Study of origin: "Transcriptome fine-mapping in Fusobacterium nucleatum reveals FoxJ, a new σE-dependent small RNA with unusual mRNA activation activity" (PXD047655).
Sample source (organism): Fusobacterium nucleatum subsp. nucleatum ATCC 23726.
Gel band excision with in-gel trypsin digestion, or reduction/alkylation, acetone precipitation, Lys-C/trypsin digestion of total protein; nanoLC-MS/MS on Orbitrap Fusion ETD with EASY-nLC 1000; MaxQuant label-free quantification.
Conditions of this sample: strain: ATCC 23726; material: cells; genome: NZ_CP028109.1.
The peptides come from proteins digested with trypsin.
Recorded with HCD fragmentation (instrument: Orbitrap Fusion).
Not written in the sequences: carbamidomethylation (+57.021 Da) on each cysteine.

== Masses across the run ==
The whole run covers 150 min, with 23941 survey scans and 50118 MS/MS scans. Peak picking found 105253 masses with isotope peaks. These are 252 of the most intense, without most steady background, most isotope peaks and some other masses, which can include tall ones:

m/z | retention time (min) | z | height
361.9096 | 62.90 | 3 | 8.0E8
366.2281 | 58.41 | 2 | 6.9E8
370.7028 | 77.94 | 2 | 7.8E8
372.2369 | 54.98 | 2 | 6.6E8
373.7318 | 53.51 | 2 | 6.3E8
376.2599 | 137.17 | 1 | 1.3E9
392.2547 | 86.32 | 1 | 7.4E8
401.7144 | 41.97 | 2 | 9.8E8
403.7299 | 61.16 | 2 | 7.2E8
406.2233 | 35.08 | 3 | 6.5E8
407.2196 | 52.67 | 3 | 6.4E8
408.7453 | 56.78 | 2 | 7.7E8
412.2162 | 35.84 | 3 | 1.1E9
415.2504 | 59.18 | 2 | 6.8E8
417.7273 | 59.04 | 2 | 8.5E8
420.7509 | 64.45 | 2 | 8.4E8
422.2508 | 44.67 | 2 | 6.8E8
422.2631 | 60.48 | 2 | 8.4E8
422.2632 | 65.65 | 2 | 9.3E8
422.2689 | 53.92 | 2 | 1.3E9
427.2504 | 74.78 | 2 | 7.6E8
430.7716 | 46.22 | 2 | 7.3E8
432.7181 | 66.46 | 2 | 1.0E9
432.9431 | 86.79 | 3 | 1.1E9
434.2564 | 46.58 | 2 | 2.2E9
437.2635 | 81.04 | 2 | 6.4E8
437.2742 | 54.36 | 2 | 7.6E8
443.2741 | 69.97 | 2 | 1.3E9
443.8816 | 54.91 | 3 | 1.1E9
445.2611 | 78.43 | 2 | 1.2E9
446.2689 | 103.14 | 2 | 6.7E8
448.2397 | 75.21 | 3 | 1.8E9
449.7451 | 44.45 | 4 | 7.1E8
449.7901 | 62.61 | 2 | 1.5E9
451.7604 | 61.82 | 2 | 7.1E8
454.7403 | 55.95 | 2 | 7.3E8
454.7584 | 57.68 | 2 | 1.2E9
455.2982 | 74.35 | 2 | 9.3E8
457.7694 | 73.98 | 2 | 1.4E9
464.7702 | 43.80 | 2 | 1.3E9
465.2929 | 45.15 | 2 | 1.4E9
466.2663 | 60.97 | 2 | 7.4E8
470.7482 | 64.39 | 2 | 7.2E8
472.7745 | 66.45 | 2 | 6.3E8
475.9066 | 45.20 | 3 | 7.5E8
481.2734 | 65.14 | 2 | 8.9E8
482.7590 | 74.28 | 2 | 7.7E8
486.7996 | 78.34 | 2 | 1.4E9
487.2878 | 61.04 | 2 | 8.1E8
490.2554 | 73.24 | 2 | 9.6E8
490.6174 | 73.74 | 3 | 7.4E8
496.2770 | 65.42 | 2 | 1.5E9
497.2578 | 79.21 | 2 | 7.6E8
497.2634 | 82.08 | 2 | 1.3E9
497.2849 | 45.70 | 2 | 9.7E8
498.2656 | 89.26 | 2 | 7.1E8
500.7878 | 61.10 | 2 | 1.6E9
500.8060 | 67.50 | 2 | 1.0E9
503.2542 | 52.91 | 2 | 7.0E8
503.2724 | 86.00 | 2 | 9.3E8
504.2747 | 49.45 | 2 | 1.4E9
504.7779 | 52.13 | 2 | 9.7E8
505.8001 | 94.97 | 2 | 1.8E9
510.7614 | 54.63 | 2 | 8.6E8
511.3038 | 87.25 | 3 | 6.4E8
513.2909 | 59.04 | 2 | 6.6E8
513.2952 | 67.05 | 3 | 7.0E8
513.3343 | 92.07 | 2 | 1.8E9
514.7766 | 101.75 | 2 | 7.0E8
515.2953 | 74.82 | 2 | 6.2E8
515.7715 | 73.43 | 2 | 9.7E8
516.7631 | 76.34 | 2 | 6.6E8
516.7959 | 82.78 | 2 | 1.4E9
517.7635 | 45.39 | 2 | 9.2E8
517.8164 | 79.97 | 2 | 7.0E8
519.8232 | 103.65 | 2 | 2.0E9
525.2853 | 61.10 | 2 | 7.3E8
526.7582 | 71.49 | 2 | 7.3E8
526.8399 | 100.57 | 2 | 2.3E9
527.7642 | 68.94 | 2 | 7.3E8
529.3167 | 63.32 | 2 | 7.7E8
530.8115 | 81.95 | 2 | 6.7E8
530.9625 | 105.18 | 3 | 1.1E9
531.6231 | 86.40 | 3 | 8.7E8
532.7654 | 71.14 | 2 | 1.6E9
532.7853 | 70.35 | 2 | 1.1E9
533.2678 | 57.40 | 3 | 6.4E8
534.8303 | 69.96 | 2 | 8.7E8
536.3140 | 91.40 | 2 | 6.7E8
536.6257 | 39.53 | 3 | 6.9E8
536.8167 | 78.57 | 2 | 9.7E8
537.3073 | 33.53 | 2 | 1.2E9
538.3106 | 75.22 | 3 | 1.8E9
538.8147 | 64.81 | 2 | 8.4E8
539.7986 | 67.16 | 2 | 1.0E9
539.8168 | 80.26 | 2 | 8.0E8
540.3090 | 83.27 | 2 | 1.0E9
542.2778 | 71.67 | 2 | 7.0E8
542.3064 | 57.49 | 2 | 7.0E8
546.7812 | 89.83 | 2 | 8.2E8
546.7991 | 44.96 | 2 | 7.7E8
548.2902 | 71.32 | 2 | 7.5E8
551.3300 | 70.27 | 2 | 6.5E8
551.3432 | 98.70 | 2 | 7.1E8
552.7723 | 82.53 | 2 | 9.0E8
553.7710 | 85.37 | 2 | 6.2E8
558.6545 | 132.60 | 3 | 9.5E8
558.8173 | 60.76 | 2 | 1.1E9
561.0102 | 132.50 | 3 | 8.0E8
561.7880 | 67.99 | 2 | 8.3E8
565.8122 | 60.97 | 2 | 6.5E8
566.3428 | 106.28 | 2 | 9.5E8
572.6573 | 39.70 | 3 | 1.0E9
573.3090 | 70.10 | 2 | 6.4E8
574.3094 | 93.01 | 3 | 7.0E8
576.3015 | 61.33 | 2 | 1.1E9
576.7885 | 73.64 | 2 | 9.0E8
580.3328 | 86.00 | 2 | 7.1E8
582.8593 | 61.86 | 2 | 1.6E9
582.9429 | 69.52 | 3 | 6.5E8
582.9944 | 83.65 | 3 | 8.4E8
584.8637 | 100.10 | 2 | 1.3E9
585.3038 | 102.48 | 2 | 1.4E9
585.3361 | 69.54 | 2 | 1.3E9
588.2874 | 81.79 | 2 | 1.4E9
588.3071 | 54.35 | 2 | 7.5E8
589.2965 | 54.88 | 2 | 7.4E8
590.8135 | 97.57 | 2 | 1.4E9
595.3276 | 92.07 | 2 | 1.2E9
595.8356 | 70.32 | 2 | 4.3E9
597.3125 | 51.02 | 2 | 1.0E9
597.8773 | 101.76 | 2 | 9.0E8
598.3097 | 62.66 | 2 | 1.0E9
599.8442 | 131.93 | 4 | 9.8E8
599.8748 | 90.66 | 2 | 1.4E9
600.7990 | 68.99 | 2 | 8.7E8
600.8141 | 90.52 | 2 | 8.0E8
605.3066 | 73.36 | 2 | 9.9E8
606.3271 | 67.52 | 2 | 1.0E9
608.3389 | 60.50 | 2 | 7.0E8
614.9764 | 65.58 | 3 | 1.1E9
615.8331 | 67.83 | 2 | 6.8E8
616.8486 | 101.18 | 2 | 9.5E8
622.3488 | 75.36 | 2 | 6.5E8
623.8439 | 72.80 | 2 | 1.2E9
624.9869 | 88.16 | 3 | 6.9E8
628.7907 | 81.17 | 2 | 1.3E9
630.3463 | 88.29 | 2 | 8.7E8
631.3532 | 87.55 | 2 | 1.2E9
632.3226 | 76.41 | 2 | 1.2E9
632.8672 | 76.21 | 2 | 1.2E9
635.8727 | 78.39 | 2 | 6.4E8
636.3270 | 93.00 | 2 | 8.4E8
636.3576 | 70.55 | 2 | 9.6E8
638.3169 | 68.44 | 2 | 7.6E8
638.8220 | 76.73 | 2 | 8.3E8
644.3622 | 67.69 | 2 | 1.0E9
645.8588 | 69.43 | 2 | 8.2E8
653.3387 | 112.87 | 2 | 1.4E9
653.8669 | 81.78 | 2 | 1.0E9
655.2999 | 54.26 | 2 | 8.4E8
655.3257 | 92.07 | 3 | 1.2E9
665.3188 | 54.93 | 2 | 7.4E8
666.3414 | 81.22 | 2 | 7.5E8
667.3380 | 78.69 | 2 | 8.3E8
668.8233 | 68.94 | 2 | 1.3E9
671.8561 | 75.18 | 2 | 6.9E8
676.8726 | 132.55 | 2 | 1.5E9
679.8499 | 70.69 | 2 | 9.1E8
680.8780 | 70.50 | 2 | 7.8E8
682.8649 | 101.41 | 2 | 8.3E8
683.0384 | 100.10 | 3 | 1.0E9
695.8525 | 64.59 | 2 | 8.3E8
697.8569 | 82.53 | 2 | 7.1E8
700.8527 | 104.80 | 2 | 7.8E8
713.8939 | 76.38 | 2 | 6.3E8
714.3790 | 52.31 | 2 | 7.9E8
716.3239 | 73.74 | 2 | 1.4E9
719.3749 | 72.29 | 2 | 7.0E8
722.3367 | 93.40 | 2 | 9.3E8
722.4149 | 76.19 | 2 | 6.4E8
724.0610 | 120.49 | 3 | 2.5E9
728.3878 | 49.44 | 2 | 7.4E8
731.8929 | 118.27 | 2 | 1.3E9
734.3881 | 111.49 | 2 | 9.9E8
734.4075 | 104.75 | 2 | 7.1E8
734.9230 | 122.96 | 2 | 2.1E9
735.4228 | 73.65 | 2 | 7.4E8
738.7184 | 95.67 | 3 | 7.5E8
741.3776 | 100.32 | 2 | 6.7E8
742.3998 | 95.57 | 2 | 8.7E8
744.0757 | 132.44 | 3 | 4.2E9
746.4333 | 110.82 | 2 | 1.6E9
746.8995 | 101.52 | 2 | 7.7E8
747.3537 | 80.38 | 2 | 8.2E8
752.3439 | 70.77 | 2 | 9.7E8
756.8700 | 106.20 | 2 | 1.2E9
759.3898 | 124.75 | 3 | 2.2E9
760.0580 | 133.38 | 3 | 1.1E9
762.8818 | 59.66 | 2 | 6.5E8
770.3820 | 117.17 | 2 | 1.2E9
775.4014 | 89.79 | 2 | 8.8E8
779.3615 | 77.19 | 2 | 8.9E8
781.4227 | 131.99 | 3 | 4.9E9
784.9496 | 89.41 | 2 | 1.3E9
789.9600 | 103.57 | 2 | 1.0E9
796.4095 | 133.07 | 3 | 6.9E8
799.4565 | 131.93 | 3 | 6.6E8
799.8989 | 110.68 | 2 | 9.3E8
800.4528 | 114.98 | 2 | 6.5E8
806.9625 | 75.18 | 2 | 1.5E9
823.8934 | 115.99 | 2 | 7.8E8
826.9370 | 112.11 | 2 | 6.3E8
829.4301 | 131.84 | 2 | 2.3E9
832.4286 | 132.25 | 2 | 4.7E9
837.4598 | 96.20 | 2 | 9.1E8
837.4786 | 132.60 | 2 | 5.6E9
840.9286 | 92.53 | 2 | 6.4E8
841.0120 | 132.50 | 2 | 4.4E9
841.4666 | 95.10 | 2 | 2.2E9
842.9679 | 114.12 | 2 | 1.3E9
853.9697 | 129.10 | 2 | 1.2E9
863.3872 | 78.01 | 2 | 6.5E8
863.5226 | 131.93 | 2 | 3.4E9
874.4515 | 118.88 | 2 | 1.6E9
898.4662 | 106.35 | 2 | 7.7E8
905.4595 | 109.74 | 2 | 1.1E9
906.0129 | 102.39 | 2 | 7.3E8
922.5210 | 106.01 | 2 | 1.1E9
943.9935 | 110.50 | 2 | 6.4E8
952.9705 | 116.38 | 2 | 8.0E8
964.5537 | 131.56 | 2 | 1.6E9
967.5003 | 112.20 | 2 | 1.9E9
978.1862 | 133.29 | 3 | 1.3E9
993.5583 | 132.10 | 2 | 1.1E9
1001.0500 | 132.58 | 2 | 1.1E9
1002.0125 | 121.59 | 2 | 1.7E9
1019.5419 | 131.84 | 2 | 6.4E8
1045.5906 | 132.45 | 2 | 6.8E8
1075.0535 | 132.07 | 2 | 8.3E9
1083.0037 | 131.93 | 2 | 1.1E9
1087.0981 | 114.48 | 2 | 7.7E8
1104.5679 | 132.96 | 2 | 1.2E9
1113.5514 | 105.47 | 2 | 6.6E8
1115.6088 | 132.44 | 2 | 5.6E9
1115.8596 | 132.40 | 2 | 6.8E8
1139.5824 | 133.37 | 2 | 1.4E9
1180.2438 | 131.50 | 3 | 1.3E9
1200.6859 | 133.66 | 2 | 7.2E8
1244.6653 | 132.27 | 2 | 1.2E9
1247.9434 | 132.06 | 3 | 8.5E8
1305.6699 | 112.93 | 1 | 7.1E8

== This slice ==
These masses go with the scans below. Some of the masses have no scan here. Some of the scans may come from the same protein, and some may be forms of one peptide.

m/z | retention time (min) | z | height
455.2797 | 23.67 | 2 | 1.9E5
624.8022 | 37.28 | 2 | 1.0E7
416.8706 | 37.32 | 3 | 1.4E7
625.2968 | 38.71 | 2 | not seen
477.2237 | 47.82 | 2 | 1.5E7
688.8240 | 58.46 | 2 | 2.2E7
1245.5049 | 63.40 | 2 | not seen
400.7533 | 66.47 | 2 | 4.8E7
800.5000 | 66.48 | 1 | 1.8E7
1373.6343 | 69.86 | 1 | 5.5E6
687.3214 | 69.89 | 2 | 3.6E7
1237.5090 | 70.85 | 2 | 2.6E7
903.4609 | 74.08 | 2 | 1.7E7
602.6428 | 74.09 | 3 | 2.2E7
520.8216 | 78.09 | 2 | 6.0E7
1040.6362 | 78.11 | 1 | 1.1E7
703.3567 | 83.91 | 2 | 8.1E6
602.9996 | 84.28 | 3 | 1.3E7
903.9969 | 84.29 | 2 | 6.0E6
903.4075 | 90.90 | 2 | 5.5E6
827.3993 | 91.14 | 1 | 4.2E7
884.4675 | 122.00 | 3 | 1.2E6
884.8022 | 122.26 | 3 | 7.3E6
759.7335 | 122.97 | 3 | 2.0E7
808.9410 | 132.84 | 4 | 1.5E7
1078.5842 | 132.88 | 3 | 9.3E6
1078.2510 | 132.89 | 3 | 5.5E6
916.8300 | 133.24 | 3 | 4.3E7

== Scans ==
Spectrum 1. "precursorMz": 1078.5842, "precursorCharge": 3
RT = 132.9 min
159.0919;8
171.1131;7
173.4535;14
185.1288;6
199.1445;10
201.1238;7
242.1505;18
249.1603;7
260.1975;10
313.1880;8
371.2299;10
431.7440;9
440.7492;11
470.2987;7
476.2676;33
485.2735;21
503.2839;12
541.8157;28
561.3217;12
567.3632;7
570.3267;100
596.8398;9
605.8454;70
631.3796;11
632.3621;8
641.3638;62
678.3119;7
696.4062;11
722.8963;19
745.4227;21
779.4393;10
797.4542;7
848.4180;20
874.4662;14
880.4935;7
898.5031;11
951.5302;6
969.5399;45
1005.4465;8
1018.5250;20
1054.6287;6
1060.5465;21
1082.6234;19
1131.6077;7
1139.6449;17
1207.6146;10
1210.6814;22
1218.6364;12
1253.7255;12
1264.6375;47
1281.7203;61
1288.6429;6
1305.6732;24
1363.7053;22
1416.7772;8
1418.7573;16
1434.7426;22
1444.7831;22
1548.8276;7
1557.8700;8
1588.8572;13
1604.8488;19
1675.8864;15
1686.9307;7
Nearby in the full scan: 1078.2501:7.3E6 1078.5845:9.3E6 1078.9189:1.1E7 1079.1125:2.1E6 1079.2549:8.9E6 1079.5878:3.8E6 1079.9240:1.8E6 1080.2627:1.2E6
Candidate peptides:
#1 RPTVLETTALGAAYLAGLAVGFWENKNEIK via the M+1 peak (confidence 99%)
Ion assignments: {"260.1975": "y2", "503.2839": "y4", "631.3796": "y5", "745.4227": "y6", "874.4662": "y7", "1060.5465": "y8", "1207.6146": "y9", "1264.6375": "y10", "1363.7053": "y11", "1434.7426": "y12", "1604.8488": "y14", "1675.8864": "y15", "567.3632": "b5", "696.4062": "b6", "797.4542": "b7", "898.5031": "b8", "969.5399": "b9", "485.2735": "b9 2+", "1082.6234": "b10", "541.8157": "b10 2+", "1139.6449": "b11", "570.3267": "b11 2+", "1210.6814": "b12", "605.8454": "b12 2+", "1281.7203": "b13", "641.3638": "b13 2+", "1444.7831": "b14", "722.8963": "b14 2+", "1557.8700": "b15", "779.4393": "b15 2+", "371.2299": "y3-H2O", "880.4935": "b8-H2O", "440.7492": "b8-H2O 2+", "951.5302": "b9-H2O", "476.2676": "b9-H2O 2+", "561.3217": "b11-H2O 2+", "596.8398": "b12-H2O 2+", "632.3621": "b13-H2O 2+", "1054.6287": "a10", "1253.7255": "a13", "171.1131": "int. LG", "185.1288": "int. AL", "201.1238": "int. TV", "242.1505": "int. ALG", "313.1880": "int. ALGA", "159.0919": "immonium W"}

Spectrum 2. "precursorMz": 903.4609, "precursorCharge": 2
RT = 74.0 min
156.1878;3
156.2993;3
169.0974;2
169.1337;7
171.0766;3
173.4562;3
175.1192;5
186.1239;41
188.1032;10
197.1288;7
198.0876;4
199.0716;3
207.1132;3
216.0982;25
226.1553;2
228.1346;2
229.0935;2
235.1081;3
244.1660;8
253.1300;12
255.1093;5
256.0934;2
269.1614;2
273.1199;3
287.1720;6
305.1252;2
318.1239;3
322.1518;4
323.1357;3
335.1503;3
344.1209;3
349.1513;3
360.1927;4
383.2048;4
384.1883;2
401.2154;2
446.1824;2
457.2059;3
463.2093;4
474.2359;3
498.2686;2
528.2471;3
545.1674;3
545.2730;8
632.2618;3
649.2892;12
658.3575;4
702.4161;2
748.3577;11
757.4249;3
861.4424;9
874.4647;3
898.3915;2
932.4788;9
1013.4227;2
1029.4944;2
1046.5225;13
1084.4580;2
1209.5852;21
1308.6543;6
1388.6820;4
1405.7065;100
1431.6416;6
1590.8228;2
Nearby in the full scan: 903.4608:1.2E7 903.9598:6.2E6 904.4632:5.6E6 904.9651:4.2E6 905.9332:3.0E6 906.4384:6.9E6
Candidate peptides:
#1 NTGKPVYNAIVWQCR (confidence 99%)
Ion assignments: {"175.1192": "y1", "335.1503": "y2", "463.2093": "y3", "649.2892": "y4", "748.3577": "y5", "861.4424": "y6", "932.4788": "y7", "1046.5225": "y8", "1209.5852": "y9", "1308.6543": "y10", "1405.7065": "y11", "1590.8228": "y13", "216.0982": "b2", "273.1199": "b3", "401.2154": "b4", "498.2686": "b5", "318.1239": "y2-NH3", "446.1824": "y3-NH3", "632.2618": "y4-NH3", "1029.4944": "y8-NH3", "1388.6820": "y11-NH3", "198.0876": "b2-H2O", "199.0716": "b2-NH3", "255.1093": "b3-H2O", "256.0934": "b3-NH3", "383.2048": "b4-H2O", "384.1883": "b4-NH3", "188.1032": "a2", "169.1337": "int. PV-CO", "186.1239": "int. GK", "197.1288": "int. PV", "226.1553": "int. KP", "269.1614": "int. TGK-H2O", "287.1720": "int. TGK", "349.1513": "int. YNA", "360.1927": "int. PVY", "474.2359": "int. PVYN", "545.2730": "int. PVYNA", "658.3575": "int. PVYNAI"}

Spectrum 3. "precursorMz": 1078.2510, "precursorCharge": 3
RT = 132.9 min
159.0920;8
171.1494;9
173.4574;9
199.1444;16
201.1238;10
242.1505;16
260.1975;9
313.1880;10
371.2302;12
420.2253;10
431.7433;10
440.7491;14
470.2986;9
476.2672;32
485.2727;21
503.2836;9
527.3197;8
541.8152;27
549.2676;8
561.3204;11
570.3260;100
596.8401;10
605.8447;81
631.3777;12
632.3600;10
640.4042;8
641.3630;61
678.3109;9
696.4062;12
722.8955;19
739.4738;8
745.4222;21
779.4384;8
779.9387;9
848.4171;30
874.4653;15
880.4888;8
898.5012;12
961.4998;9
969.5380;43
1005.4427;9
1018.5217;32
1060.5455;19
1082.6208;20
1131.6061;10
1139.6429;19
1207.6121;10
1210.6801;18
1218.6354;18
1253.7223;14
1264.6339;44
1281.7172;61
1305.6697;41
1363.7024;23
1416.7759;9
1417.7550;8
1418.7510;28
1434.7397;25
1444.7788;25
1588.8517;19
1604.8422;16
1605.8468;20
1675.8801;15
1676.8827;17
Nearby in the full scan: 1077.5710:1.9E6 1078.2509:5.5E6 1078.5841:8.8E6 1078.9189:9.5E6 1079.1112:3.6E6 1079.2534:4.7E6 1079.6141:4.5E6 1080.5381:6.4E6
Candidate peptides:
#1 RPTVLETTALGAAYLAGLAVGFWENKNEIK (confidence 99%)
Ion assignments: {"260.1975": "y2", "503.2836": "y4", "631.3777": "y5", "745.4222": "y6", "874.4653": "y7", "1060.5455": "y8", "1207.6121": "y9", "1264.6339": "y10", "1363.7024": "y11", "1434.7397": "y12", "1604.8422": "y14", "1675.8801": "y15", "696.4062": "b6", "898.5012": "b8", "969.5380": "b9", "485.2727": "b9 2+", "1082.6208": "b10", "541.8152": "b10 2+", "1139.6429": "b11", "570.3260": "b11 2+", "1210.6801": "b12", "605.8447": "b12 2+", "1281.7172": "b13", "641.3630": "b13 2+", "1444.7788": "b14", "722.8955": "b14 2+", "779.4384": "b15 2+", "371.2302": "y3-H2O", "880.4888": "b8-H2O", "440.7491": "b8-H2O 2+", "476.2672": "b9-H2O 2+", "561.3204": "b11-H2O 2+", "596.8401": "b12-H2O 2+", "632.3600": "b13-H2O 2+", "1253.7223": "a13", "201.1238": "int. TV", "242.1505": "int. ALG", "313.1880": "int. ALGA", "159.0920": "immonium W", "779.9387": "b15 2+ 13C", "1605.8468": "y14 13C", "1676.8827": "y15 13C"}
Apparently also in the isolation window: VVVTGLGLISSLGIGLEESWK, 2+, precursor 1079.11. Ions: b2 199.1444, y3 420.2253, y4 549.2676, y5 678.3109, b8 739.4738, y7 848.4171, y8 961.4998, y9 1018.5217, y10 1131.6061, y11 1218.6354, y12 1305.6697, y13 1418.7510, y15 1588.8517

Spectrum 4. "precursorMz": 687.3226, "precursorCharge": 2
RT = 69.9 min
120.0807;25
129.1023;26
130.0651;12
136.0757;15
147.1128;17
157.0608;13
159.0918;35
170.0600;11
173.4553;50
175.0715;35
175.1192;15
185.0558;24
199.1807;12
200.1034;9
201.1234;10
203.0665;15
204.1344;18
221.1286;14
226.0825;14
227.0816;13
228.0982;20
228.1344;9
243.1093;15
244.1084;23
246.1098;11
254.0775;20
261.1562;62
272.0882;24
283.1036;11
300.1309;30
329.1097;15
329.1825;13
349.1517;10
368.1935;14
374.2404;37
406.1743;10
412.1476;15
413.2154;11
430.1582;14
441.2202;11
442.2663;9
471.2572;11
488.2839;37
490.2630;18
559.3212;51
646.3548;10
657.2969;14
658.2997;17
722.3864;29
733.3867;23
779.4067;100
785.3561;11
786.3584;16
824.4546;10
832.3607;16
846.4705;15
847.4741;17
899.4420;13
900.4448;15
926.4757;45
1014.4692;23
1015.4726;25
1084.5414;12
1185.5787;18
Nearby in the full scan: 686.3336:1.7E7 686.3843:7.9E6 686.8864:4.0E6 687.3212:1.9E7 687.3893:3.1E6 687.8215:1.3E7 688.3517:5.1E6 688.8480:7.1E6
Candidate peptides:
#1 DSSGTFGYANLGGK (confidence 99%)
Ion assignments: {"147.1128": "y1", "204.1344": "y2", "261.1562": "y3", "374.2404": "y4", "488.2839": "y5", "559.3212": "y6", "722.3864": "y7", "779.4067": "y8", "926.4757": "y9", "1084.5414": "y11", "203.0665": "b2", "129.1023": "y1-H2O", "471.2572": "y5-NH3", "185.0558": "b2-H2O", "272.0882": "b3-H2O", "329.1097": "b4-H2O", "430.1582": "b5-H2O", "175.0715": "a2", "228.0982": "int. SGT-H2O", "228.1344": "int. NL", "246.1098": "int. SGT", "349.1517": "int. YAN", "406.1743": "int. GYAN", "120.0807": "immonium F", "136.0757": "immonium Y"}
Apparently also in the isolation window: GNQLLISGVSANAK, 2+, precursor 686.38. Ions: b3 300.1309, b4 413.2154, y5 490.2630, y7 646.3548, y8 733.3867, y9 846.4705

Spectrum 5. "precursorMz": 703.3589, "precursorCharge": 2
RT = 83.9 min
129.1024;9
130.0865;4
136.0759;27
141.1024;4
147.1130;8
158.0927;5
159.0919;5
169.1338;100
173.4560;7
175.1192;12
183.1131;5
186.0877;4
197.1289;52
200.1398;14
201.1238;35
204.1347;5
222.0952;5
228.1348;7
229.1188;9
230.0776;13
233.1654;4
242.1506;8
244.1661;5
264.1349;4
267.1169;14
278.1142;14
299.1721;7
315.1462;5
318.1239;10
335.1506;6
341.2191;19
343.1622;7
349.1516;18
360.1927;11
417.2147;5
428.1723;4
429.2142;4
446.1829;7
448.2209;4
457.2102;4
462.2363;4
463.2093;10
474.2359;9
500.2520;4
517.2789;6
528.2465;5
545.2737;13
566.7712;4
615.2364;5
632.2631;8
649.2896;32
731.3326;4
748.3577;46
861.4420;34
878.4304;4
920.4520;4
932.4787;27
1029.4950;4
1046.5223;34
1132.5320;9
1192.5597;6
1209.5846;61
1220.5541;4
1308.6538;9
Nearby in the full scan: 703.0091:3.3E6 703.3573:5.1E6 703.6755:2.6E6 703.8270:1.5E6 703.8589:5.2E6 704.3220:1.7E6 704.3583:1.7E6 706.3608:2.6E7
Against scan 2, the neutral mass is about 400.20 Da lighter. Recurring here: that scan's y3, y4, y5, y6, y7, y8, y9 and y10.
Candidate peptides:
#1 PVYNAIVWQCR (confidence 99%)
Ion assignments: {"175.1192": "y1", "335.1506": "y2", "463.2093": "y3", "649.2896": "y4", "748.3577": "y5", "861.4420": "y6", "932.4787": "y7", "1046.5223": "y8", "1209.5846": "y9", "1308.6538": "y10", "197.1289": "b2", "360.1927": "b3", "474.2359": "b4", "545.2737": "b5", "158.0927": "y1-NH3", "318.1239": "y2-NH3", "446.1829": "y3-NH3", "632.2631": "y4-NH3", "731.3326": "y5-NH3", "1029.4950": "y8-NH3", "1192.5597": "y9-NH3", "457.2102": "b4-NH3", "528.2465": "b5-NH3", "169.1338": "a2", "517.2789": "a5", "186.0877": "int. NA", "278.1142": "int. YN", "299.1721": "int. NAI", "315.1462": "int. WQ", "349.1516": "int. YNA", "448.2209": "int. VYNA", "462.2363": "int. YNAI", "136.0759": "immonium Y", "159.0919": "immonium W"}

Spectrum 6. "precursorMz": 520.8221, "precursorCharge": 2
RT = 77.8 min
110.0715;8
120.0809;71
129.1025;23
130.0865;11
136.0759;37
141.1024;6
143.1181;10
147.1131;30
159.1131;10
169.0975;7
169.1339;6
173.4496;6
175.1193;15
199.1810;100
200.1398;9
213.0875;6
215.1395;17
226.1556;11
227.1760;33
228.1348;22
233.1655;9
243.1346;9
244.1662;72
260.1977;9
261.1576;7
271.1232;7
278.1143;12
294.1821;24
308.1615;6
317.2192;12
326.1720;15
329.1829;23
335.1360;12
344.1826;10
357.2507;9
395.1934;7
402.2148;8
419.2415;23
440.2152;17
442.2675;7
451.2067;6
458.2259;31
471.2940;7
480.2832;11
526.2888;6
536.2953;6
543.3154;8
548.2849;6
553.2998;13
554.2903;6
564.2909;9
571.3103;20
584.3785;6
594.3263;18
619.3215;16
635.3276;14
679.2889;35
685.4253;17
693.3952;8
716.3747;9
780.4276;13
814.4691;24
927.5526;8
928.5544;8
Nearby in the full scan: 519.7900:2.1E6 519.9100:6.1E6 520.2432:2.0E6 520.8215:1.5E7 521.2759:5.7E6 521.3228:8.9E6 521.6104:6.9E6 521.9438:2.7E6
Candidate peptides:
#1 ILETLNIPK (confidence 99%)
Ion assignments: {"147.1131": "y1", "244.1662": "y2", "357.2507": "y3", "471.2940": "y4", "584.3785": "y5", "685.4253": "y6", "814.4691": "y7", "927.5526": "y8", "227.1760": "b2", "129.1025": "y1-H2O", "130.0865": "y1-NH3", "226.1556": "y2-H2O", "199.1810": "a2", "326.1720": "int. LET-H2O", "329.1829": "int. TLN", "344.1826": "int. LET", "442.2675": "int. TLNI", "458.2259": "int. ETLN", "928.5544": "y8 13C"}
Apparently also in the isolation window: GQAHGLAFSVNYGIK, 3+, precursor 521.28. Ions: y2 260.1977, y3 317.2192, b5 451.2067, y4 480.2832, b6 564.2909, y5 594.3263, b7 635.3276, y6 693.3952, y7 780.4276

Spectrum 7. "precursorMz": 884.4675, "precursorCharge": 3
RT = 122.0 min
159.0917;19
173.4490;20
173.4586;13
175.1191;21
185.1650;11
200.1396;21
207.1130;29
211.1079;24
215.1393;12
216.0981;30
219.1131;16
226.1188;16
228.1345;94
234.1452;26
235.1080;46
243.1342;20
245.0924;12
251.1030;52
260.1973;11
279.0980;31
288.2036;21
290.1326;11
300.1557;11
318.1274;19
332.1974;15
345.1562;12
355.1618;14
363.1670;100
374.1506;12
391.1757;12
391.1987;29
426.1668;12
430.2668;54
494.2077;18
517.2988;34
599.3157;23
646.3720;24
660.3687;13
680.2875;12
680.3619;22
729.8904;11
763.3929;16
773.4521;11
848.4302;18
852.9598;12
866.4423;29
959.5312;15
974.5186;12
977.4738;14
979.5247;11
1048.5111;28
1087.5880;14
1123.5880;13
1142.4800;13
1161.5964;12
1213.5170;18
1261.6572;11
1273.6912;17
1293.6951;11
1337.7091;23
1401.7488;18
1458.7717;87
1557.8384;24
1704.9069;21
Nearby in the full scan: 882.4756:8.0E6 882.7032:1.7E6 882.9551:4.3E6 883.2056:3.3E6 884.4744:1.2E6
Candidate peptides:
#1 VQYALEGSVFVGGASVQWLRDELK (confidence 99%)
Ion assignments: {"260.1973": "y2", "660.3687": "y5", "773.4521": "y6", "959.5312": "y7", "1087.5880": "y8", "1273.6912": "y10", "1401.7488": "y12", "1458.7717": "y13", "729.8904": "y13 2+", "1557.8384": "y14", "1704.9069": "y15", "852.9598": "y15 2+", "974.5186": "y18 2+", "228.1345": "b2", "391.1987": "b3", "211.1079": "b2-NH3", "200.1396": "a2", "216.0981": "int. GAS", "300.1557": "int. LEG", "363.1670": "int. QYA", "159.0917": "immonium W"}

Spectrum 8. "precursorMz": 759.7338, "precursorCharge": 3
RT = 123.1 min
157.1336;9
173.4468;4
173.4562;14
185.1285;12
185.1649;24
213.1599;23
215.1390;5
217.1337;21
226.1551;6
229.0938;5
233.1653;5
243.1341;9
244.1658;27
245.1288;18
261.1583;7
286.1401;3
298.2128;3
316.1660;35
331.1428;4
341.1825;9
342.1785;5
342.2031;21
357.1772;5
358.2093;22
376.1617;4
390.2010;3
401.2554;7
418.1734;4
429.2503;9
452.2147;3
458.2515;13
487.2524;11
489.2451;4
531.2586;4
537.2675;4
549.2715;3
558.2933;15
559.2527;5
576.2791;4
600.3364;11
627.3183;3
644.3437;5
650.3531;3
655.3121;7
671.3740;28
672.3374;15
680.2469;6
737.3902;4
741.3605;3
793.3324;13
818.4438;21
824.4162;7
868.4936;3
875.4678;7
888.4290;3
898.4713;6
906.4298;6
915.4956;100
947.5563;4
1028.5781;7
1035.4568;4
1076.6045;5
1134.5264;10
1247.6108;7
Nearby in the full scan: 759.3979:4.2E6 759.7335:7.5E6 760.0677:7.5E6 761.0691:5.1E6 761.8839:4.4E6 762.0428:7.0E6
Candidate peptides:
#1 KIPATNLECLAEISSIFENK (confidence 80%)
#2 none of these (confidence 20%)
Ion assignments: {"261.1583": "y2", "390.2010": "y3", "537.2675": "y4", "650.3531": "y5", "737.3902": "y6", "824.4162": "y7"}
Apparently also in the isolation window: VLEIGCSFGGNIIPFALENPK, 3+, precursor 759.07. Ions: b2 213.1599, y2 244.1658, b3 342.2031, y3 358.2093, y4 487.2524, y5 600.3364, y6 671.3740, b6 672.3374, y7 818.4438, y8 915.4956, y9 1028.5781, b11 1134.5264, b12 1247.6108

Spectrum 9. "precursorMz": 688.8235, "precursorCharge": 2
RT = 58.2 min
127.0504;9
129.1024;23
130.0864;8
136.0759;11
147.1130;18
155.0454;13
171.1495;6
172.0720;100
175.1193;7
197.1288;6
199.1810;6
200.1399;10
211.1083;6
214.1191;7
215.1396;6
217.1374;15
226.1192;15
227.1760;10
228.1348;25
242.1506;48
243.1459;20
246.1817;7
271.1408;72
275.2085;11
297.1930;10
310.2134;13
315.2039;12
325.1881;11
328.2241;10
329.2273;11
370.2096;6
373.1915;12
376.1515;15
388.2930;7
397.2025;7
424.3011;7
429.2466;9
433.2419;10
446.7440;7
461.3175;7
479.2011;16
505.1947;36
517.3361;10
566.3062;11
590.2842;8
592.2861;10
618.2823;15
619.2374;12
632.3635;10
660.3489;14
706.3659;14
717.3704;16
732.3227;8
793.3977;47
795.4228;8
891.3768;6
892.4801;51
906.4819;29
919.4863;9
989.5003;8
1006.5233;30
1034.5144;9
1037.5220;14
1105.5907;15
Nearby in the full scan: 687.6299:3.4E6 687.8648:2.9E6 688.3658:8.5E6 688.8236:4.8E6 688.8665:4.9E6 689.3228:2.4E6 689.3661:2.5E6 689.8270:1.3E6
Candidate peptides: unknown
Several fragments fit a peptide of similar m/z: GNVVNPYDEIKK, 2+, precursor 688.36. Ions: y1 147.1130, b2 172.0720, b3 271.1408, y2 275.2085, b4 370.2096, y3 388.2930, y4 517.3361, y5 632.3635, y6 795.4228, y7 892.4801, y8 1006.5233, y9 1105.5907

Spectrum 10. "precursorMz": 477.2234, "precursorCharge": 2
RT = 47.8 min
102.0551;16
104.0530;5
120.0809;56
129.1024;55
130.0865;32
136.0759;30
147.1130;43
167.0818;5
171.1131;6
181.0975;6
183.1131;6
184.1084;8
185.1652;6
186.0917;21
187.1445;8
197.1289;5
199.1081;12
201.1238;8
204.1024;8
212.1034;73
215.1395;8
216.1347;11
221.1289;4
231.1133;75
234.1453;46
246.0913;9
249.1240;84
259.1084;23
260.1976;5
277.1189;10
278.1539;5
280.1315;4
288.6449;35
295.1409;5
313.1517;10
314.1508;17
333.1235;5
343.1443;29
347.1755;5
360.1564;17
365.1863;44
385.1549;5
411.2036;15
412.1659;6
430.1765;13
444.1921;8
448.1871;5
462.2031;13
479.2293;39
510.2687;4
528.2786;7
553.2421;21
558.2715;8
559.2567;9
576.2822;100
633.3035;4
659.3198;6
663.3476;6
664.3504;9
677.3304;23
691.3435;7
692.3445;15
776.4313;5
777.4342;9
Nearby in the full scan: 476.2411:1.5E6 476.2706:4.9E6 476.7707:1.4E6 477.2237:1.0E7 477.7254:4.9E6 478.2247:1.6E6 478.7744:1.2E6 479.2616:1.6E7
Candidate peptides:
#1 EFTPNMSK (confidence 99%)
Ion assignments: {"147.1130": "y1", "234.1453": "y2", "365.1863": "y3", "479.2293": "y4", "576.2822": "y5", "288.6449": "y5 2+", "677.3304": "y6", "277.1189": "b2", "129.1024": "y1-H2O", "130.0865": "y1-NH3", "216.1347": "y2-H2O", "347.1755": "y3-H2O", "462.2031": "y4-NH3", "231.1133": "y4-H2O 2+", "558.2715": "y5-H2O", "559.2567": "y5-NH3", "280.1315": "y5-NH3 2+", "659.3198": "y6-H2O", "259.1084": "b2-H2O", "360.1564": "b3-H2O", "102.0551": "a1", "249.1240": "a2", "171.1131": "int. TP-CO", "181.0975": "int. TP-H2O", "184.1084": "int. PN-CO", "199.1081": "int. TP", "212.1034": "int. PN", "246.0913": "int. NM", "295.1409": "int. TPN-H2O", "313.1517": "int. TPN", "333.1235": "int. NMS", "343.1443": "int. PNM", "430.1765": "int. PNMS", "444.1921": "int. TPNM", "104.0530": "immonium M", "120.0809": "immonium F"}

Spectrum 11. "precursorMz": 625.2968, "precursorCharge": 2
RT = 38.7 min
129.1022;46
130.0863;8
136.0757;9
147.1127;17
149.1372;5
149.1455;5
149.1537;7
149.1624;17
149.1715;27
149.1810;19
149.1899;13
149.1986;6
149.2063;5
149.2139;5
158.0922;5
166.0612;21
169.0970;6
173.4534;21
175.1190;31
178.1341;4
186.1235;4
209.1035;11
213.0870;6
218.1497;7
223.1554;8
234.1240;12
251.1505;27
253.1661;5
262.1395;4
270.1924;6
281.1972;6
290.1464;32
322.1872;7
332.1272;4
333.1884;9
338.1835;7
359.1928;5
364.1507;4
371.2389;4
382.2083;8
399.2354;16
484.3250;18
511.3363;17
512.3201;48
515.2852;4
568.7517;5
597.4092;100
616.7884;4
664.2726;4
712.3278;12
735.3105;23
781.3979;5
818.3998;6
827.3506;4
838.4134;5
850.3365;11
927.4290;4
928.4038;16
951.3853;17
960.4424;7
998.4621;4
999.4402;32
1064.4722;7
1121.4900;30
Candidate peptides:
#1 IHATDYTN(deam)ASR (confidence 95%)
Ion assignments: {"175.1190": "y1", "333.1884": "y3", "712.3278": "y6", "827.3506": "y7", "928.4038": "y8", "999.4402": "y9", "568.7517": "y10 2+", "251.1505": "b2", "322.1872": "b3", "158.0922": "y1-NH3", "223.1554": "a2", "136.0757": "immonium Y"}

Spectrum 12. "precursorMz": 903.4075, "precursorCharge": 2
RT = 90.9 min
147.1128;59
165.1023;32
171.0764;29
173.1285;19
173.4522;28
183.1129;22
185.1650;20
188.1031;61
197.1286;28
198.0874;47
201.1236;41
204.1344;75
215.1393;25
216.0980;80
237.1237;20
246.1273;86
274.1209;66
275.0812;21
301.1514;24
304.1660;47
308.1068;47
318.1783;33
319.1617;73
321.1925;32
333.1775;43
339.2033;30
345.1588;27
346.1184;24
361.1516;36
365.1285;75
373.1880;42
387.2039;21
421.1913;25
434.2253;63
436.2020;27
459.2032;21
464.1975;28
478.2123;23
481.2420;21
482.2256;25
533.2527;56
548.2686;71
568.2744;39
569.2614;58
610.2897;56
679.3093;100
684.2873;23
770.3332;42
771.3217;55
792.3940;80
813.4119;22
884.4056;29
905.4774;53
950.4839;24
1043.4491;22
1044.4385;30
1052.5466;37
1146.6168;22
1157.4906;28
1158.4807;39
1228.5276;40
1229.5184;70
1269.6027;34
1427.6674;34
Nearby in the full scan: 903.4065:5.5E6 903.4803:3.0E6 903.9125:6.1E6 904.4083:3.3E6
Candidate peptides:
#1 NTYGTGCFLLMNTGEK (confidence 90%)
Ion assignments: {"147.1128": "y1", "333.1775": "y3", "434.2253": "y4", "548.2686": "y5", "679.3093": "y6", "792.3940": "y7", "905.4774": "y8", "1052.5466": "y9", "1269.6027": "y11", "1427.6674": "y13", "216.0980": "b2", "198.0874": "b2-H2O", "361.1516": "b3-H2O", "188.1031": "a2", "365.1285": "int. GCF", "421.1913": "int. CFL", "478.2123": "int. GCFL"}
Apparently also in the isolation window: VGFCIANCLSDSYNGK, 2+, precursor 902.91. Ions: y2 204.1344, b3 304.1660, y3 318.1783, b4 464.1975, y4 481.2420, y5 568.2744, y7 770.3332, y9 1043.4491, y10 1157.4906, y11 1228.5276

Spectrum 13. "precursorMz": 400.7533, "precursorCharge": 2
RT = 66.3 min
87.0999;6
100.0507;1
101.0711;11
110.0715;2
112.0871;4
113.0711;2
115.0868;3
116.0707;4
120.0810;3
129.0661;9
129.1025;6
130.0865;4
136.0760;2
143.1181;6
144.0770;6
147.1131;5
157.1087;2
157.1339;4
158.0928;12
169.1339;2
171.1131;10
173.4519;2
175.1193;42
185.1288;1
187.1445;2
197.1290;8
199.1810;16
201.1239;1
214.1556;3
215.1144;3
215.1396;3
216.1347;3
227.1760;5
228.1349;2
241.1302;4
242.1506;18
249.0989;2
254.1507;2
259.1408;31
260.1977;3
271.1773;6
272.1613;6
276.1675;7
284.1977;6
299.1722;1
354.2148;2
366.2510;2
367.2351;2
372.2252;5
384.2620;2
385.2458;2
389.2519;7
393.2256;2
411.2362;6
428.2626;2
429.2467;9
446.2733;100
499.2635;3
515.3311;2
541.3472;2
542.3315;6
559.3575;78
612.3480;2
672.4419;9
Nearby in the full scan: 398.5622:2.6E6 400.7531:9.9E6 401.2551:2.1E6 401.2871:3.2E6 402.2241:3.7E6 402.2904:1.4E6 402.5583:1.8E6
Candidate peptides:
#1 GAILGLTR (confidence 99%)
Ion assignments: {"175.1193": "y1", "276.1675": "y2", "389.2519": "y3", "446.2733": "y4", "559.3575": "y5", "672.4419": "y6", "129.0661": "b2", "242.1506": "b3", "157.1087": "y1-H2O", "158.0928": "y1-NH3", "259.1408": "y2-NH3", "372.2252": "y3-NH3", "428.2626": "y4-H2O", "429.2467": "y4-NH3", "541.3472": "y5-H2O", "542.3315": "y5-NH3", "271.1773": "y5-H2O 2+", "101.0711": "a2", "214.1556": "a3", "143.1181": "int. LG-CO", "157.1339": "int. AI-CO", "171.1131": "int. LG", "185.1288": "int. AI", "187.1445": "int. LT-CO", "197.1290": "int. LT-H2O", "199.1810": "int. IL-CO", "215.1396": "int. LT", "227.1760": "int. IL", "254.1507": "int. GLT-H2O", "272.1613": "int. GLT", "284.1977": "int. ILG", "385.2458": "int. LGLT", "112.0871": "immonium R-NH3"}

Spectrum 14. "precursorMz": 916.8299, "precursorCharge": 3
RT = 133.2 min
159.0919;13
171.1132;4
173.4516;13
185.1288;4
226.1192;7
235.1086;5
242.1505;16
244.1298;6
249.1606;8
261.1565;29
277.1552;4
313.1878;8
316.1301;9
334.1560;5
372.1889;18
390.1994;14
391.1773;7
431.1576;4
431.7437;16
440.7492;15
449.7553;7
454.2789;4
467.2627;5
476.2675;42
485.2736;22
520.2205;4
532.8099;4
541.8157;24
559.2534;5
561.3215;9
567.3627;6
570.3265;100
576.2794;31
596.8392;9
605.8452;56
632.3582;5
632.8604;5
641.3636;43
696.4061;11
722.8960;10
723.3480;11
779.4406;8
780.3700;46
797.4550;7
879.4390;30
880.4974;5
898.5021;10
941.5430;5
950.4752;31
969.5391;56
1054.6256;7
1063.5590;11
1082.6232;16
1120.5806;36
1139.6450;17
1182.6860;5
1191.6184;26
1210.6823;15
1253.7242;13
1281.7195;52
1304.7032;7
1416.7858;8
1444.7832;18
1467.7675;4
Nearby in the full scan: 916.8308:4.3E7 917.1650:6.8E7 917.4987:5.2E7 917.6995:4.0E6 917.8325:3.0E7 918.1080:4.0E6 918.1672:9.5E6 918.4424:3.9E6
Against scan 3, this peptide measures about 484.26 Da lighter. Recurring here: scan 3's b11 2+, b12, b12 2+, b13, b13 2+, b14, b14 2+ and b15 2+. Shifted by that mass: that scan's y6 to 261.1565 (y2 here), y7 to 390.1994 (y3 here), y8 to 576.2794 (y4 here), y9 to 723.3480 (y5 here), y10 to 780.3700 (y6 here).
Candidate peptides:
#1 RPTVLETTALGAAYLAGLAVGFWENK (confidence 99%)
Ion assignments: {"261.1565": "y2", "390.1994": "y3", "576.2794": "y4", "723.3480": "y5", "780.3700": "y6", "879.4390": "y7", "950.4752": "y8", "1063.5590": "y9", "1120.5806": "y10", "1191.6184": "y11", "1304.7032": "y12", "1467.7675": "y13", "454.2789": "b4", "567.3627": "b5", "696.4061": "b6", "797.4550": "b7", "898.5021": "b8", "449.7553": "b8 2+", "969.5391": "b9", "485.2736": "b9 2+", "1082.6232": "b10", "541.8157": "b10 2+", "1139.6450": "b11", "570.3265": "b11 2+", "1210.6823": "b12", "605.8452": "b12 2+", "1281.7195": "b13", "641.3636": "b13 2+", "1444.7832": "b14", "722.8960": "b14 2+", "779.4406": "b15 2+", "244.1298": "y2-NH3", "372.1889": "y3-H2O", "559.2534": "y4-NH3", "880.4974": "b8-H2O", "440.7492": "b8-H2O 2+", "476.2675": "b9-H2O 2+", "532.8099": "b10-H2O 2+", "561.3215": "b11-H2O 2+", "596.8392": "b12-H2O 2+", "632.3582": "b13-H2O 2+", "941.5430": "a9", "1054.6256": "a10", "1182.6860": "a12", "1253.7242": "a13", "1416.7858": "a14", "171.1132": "int. LG", "185.1288": "int. AL", "235.1086": "int. AY", "242.1505": "int. ALG", "249.1606": "int. YL-CO", "277.1552": "int. YL", "313.1878": "int. ALGA", "316.1301": "int. WE", "334.1560": "int. FW", "391.1773": "int. GFW", "520.2205": "int. GFWE", "159.0919": "immonium W", "632.8604": "b13-H2O 2+ 13C"}

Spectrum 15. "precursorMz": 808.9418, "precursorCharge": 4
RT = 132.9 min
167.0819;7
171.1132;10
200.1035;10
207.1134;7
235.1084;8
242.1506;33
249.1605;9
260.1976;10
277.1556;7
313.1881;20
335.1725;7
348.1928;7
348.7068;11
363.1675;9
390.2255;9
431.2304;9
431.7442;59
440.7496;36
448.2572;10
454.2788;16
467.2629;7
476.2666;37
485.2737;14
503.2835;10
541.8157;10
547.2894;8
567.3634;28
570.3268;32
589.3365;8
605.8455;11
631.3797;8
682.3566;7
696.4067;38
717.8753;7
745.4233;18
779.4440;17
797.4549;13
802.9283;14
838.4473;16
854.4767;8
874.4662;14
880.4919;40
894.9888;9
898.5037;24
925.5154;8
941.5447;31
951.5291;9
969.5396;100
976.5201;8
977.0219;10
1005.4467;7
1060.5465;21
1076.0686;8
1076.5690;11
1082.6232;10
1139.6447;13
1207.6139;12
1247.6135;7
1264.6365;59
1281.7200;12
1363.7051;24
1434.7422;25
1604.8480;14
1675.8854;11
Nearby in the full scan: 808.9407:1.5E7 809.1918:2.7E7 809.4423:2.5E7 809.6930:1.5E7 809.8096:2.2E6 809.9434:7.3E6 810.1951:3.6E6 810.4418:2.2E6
Same neutral mass as scan 3, at another charge and at about the same time. Shared peaks include that scan's y7, y8, y9, y10, y11, y12, y14 and y15.
Candidate peptides:
#1 RPTVLETTALGAAYLAGLAVGFWENKNEIK (confidence 99%)
Ion assignments: {"260.1976": "y2", "503.2835": "y4", "631.3797": "y5", "745.4233": "y6", "874.4662": "y7", "1060.5465": "y8", "1207.6139": "y9", "1264.6365": "y10", "1363.7051": "y11", "682.3566": "y11 2+", "1434.7422": "y12", "717.8753": "y12 2+", "1604.8480": "y14", "802.9283": "y14 2+", "1675.8854": "y15", "838.4473": "y15 2+", "894.9888": "y16 2+", "976.5201": "y17 2+", "1076.0686": "y20 2+", "454.2788": "b4", "567.3634": "b5", "696.4067": "b6", "348.7068": "b6 2+", "797.4549": "b7", "898.5037": "b8", "969.5396": "b9", "485.2737": "b9 2+", "1082.6232": "b10", "541.8157": "b10 2+", "1139.6447": "b11", "570.3268": "b11 2+", "605.8455": "b12 2+", "1281.7200": "b13", "779.4440": "b15 2+", "1247.6135": "y10-NH3", "390.2255": "b7-H2O 2+", "880.4919": "b8-H2O", "440.7496": "b8-H2O 2+", "951.5291": "b9-H2O", "476.2666": "b9-H2O 2+", "941.5447": "a9", "171.1132": "int. LG", "200.1035": "int. GAA", "207.1134": "int. AY-CO", "235.1084": "int. AY", "242.1506": "int. ALG", "249.1605": "int. YL-CO", "277.1556": "int. YL", "313.1881": "int. ALGA", "348.1928": "int. AYL", "363.1675": "int. GAAY", "977.0219": "y17 2+ 13C", "1076.5690": "y20 2+ 13C"}

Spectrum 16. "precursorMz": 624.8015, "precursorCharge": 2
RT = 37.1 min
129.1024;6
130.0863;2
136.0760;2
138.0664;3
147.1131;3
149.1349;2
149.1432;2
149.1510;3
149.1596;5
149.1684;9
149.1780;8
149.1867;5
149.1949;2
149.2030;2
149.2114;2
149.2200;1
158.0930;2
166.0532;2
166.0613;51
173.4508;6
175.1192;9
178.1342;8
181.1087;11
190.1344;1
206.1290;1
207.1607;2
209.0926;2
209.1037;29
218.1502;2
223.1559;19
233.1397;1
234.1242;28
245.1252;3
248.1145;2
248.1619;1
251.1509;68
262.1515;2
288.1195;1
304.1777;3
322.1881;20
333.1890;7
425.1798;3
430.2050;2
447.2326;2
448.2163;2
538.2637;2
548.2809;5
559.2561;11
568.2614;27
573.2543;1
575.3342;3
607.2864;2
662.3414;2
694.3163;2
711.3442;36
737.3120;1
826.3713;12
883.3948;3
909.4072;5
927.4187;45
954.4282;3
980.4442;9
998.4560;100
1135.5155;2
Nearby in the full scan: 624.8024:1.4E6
Compared with scan 11, the neutral mass is about 0.99 Da lighter. Recurring here: scan 11's b2, b3, y1 and y3. Shifted by that mass, divided by the ion's charge: scan 11's y6 to 711.3442, y7 to 826.3713, y8 to 927.4187, y9 to 998.4560, y10 2+ to 568.2614.
Candidate peptides:
#1 IHATDYTNASR (confidence 99%)
Ion assignments: {"175.1192": "y1", "262.1515": "y2", "333.1890": "y3", "447.2326": "y4", "548.2809": "y5", "711.3442": "y6", "826.3713": "y7", "927.4187": "y8", "998.4560": "y9", "1135.5155": "y10", "568.2614": "y10 2+", "251.1509": "b2", "322.1881": "b3", "538.2637": "b5", "158.0930": "y1-NH3", "245.1252": "y2-NH3", "430.2050": "y4-NH3", "694.3163": "y6-NH3", "909.4072": "y8-H2O", "980.4442": "y9-H2O", "559.2561": "y10-H2O 2+", "233.1397": "b2-H2O", "304.1777": "b3-H2O", "223.1559": "a2", "181.1087": "int. HA-CO", "209.1037": "int. HA", "288.1195": "int. ATD", "425.1798": "int. HATD", "136.0760": "immonium Y"}

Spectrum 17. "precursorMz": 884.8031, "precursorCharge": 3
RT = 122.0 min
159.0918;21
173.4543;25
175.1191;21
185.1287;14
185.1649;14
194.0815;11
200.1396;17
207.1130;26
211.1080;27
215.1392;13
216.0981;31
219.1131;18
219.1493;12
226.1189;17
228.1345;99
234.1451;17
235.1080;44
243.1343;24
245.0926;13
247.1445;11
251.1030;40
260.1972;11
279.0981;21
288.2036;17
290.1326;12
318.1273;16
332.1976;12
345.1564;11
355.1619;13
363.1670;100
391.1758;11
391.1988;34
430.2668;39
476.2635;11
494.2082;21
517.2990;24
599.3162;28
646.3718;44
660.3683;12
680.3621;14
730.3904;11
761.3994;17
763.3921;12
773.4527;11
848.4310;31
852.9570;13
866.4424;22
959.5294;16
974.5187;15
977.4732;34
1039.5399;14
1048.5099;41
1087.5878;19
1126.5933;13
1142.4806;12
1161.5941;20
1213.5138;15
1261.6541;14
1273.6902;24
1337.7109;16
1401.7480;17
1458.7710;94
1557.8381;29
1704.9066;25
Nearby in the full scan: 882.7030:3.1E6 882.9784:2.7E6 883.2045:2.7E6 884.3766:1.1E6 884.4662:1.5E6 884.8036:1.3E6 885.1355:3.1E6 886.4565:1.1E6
Candidate peptides:
#1 VQYALEGSVFVGGASVQWLRDELK via the M+1 peak (confidence 99%)
Ion assignments: {"260.1972": "y2", "660.3683": "y5", "773.4527": "y6", "959.5294": "y7", "1087.5878": "y8", "1273.6902": "y10", "1401.7480": "y12", "1458.7710": "y13", "1557.8381": "y14", "1704.9066": "y15", "852.9570": "y15 2+", "974.5187": "y18 2+", "228.1345": "b2", "391.1988": "b3", "211.1080": "b2-NH3", "200.1396": "a2", "216.0981": "int. GAS", "363.1670": "int. QYA", "159.0918": "immonium W"}

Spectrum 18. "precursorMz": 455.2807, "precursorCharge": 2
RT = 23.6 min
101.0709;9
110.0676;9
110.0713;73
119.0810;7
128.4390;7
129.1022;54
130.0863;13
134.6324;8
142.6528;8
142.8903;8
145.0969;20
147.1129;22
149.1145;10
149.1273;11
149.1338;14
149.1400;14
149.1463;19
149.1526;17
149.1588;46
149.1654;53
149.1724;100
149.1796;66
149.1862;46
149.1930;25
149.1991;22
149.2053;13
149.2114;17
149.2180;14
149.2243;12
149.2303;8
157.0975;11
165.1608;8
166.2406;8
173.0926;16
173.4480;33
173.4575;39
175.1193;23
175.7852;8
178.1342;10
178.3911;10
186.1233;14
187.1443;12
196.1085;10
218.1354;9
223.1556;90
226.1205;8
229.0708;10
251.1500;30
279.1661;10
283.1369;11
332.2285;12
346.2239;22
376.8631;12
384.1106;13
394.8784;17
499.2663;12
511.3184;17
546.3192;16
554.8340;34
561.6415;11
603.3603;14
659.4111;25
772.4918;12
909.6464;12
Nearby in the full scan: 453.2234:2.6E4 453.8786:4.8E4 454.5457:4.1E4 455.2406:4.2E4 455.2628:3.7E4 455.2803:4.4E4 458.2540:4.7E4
Candidate peptides:
#1 HIITGIAGK (confidence 75%)
#2 none of these (confidence 25%)
Ion assignments: {"147.1129": "y1", "546.3192": "y6", "659.4111": "y7", "772.4918": "y8", "251.1500": "b2", "129.1022": "y1-H2O", "130.0863": "y1-NH3", "186.1233": "y2-H2O", "346.2239": "b3-H2O", "223.1556": "a2", "110.0713": "immonium H"}

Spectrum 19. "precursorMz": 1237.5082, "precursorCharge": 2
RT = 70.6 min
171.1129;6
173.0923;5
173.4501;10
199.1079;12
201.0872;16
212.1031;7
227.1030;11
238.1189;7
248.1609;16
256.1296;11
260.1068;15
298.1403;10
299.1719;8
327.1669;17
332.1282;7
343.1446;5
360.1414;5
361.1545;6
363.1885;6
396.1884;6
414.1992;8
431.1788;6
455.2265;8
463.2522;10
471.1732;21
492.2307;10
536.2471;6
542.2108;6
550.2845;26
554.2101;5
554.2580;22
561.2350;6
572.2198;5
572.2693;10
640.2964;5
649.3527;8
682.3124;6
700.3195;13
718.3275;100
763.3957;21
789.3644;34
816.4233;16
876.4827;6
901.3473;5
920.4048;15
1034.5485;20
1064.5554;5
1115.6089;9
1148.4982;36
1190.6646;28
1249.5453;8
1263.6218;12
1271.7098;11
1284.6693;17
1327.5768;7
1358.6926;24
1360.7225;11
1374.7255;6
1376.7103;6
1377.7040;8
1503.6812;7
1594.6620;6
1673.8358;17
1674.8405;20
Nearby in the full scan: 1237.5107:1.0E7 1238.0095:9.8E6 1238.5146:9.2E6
Candidate peptides:
#1 AEMQTSTMSEETPMMAPEEDTK (confidence 99%)
Ion assignments: {"248.1609": "y2", "363.1885": "y3", "492.2307": "y4", "718.3275": "y6", "789.3644": "y7", "920.4048": "y8", "1148.4982": "y10", "1249.5453": "y11", "1594.6620": "y14", "201.0872": "b2", "332.1282": "b3", "561.2350": "b5", "700.3195": "y6-H2O", "173.0923": "a2", "298.1403": "int. APE", "343.1446": "int. MQT-H2O", "360.1414": "int. EET", "361.1545": "int. MQT", "431.1788": "int. PMMA", "471.1732": "int. PEED", "572.2198": "int. PEEDT"}

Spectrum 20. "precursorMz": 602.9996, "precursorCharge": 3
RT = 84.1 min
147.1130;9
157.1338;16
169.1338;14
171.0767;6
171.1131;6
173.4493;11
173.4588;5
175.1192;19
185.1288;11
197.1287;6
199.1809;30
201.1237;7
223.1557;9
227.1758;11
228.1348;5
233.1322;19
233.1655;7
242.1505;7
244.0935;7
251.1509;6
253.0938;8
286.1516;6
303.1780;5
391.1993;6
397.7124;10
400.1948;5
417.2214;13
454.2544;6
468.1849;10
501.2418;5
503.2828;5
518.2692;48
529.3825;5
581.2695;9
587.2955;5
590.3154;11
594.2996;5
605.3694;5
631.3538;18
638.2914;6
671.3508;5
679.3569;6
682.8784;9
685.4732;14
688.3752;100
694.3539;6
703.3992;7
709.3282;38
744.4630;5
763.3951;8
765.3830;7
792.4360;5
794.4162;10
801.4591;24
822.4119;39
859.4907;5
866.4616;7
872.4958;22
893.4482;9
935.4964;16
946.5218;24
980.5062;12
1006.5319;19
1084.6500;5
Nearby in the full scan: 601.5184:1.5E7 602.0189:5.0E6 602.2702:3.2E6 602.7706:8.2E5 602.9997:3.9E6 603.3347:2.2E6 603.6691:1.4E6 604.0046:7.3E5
Candidate peptides:
#1 AGISQHDIIALGITNQR (confidence 99%)
Ion assignments: {"175.1192": "y1", "303.1780": "y2", "417.2214": "y3", "518.2692": "y4", "631.3538": "y5", "688.3752": "y6", "801.4591": "y7", "872.4958": "y8", "242.1505": "b3", "594.2996": "b6", "709.3282": "b7", "822.4119": "b8", "935.4964": "b9", "1006.5319": "b10", "286.1516": "y2-NH3", "400.1948": "y3-NH3", "501.2418": "y4-NH3", "671.3508": "y6-NH3", "794.4162": "a8", "157.1338": "int. IA-CO", "171.1131": "int. GI", "185.1288": "int. IA", "199.1809": "int. II-CO", "201.1237": "int. IS", "227.1758": "int. II", "253.0938": "int. HD", "468.1849": "int. SQHD"}

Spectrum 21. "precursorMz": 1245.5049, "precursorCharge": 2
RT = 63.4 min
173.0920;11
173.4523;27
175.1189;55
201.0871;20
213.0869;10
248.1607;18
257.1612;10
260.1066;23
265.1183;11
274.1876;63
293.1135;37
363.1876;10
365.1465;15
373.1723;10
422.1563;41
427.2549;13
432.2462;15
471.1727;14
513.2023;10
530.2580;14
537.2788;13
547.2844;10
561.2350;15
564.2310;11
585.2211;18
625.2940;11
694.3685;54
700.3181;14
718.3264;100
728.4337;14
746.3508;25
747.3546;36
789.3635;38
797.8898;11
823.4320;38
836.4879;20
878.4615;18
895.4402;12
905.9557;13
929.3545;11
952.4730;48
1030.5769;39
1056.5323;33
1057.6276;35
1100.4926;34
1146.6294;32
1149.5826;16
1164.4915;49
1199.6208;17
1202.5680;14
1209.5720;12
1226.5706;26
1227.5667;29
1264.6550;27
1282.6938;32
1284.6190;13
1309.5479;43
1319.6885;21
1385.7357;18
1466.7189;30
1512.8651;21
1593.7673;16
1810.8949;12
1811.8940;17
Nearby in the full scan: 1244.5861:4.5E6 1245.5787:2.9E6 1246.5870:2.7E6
Candidate peptides:
#1 AEMQTSTMSEETPM(ox)MAPEEDTK (confidence 45%)
#2 AEMQTSTMSEETPMM(ox)APEEDTK (confidence 40%)
Ion assignments, assuming the first: {"248.1607": "y2", "363.1876": "y3", "718.3264": "y6", "789.3635": "y7", "1164.4915": "y10", "201.0871": "b2", "561.2350": "b5", "700.3181": "y6-H2O", "1100.4926": "y10-CH4SO", "173.0920": "a2"}

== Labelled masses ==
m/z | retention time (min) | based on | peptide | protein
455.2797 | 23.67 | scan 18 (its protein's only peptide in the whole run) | HIITGIAGK (uncertain) | Aspartokinase (A0A323TTV6), if the peptide is right (rests on one peptide)
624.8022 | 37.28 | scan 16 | IHATDYTNASR | glpK
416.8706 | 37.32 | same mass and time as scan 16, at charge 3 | IHATDYTNASR | glpK
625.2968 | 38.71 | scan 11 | IHATDYTN(deam)ASR | glpK
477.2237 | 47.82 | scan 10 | EFTPNMSK | a variant or close relative of glpK
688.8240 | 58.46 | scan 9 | unknown | -
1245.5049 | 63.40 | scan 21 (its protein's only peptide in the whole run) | AEMQTSTMSEETPM(ox)MAPEEDTK (site uncertain) | Lipoprotein (D5RBD2) (rests on one peptide)
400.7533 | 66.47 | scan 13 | GAILGLTR | glpK
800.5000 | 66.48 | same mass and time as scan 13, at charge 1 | GAILGLTR | glpK
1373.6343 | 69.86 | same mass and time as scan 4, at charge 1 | DSSGTFGYANLGGK | glpK
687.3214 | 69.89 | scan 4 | DSSGTFGYANLGGK | glpK
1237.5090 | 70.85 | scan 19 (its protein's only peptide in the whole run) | AEMQTSTMSEETPMMAPEEDTK | Lipoprotein (D5RBD2) (rests on one peptide)
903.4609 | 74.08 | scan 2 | NTGKPVYNAIVWQCR | glpK
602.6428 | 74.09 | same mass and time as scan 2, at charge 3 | NTGKPVYNAIVWQCR | glpK
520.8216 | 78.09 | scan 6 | ILETLNIPK | glpK
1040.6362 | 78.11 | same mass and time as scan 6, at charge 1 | ILETLNIPK | glpK
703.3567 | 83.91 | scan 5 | PVYNAIVWQCR | glpK
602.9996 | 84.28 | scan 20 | AGISQHDIIALGITNQR | glpK
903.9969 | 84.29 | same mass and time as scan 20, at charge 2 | AGISQHDIIALGITNQR | glpK
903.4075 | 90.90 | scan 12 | NTYGTGCFLLMNTGEK | glpK
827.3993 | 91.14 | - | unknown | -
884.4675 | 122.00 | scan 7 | VQYALEGSVFVGGASVQWLRDELK | glpK
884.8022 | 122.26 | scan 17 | VQYALEGSVFVGGASVQWLRDELK via the M+1 peak | glpK
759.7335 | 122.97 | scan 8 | KIPATNLECLAEISSIFENK (uncertain) | whiA, if the peptide is right
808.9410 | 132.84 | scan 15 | RPTVLETTALGAAYLAGLAVGFWENKNEIK | glpK
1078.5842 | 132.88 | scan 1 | RPTVLETTALGAAYLAGLAVGFWENKNEIK via the M+1 peak | glpK
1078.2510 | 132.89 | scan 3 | RPTVLETTALGAAYLAGLAVGFWENKNEIK | glpK
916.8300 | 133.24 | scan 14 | RPTVLETTALGAAYLAGLAVGFWENK | glpK

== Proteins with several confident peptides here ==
- Scans 1, 2, 3, 4, 5, 6, 7, 10, 11, 12, 13, 14, 15, 16, 17 and 20: 12 peptides of Glycerol kinase (glpK, Q8RHZ9) or of its close relatives.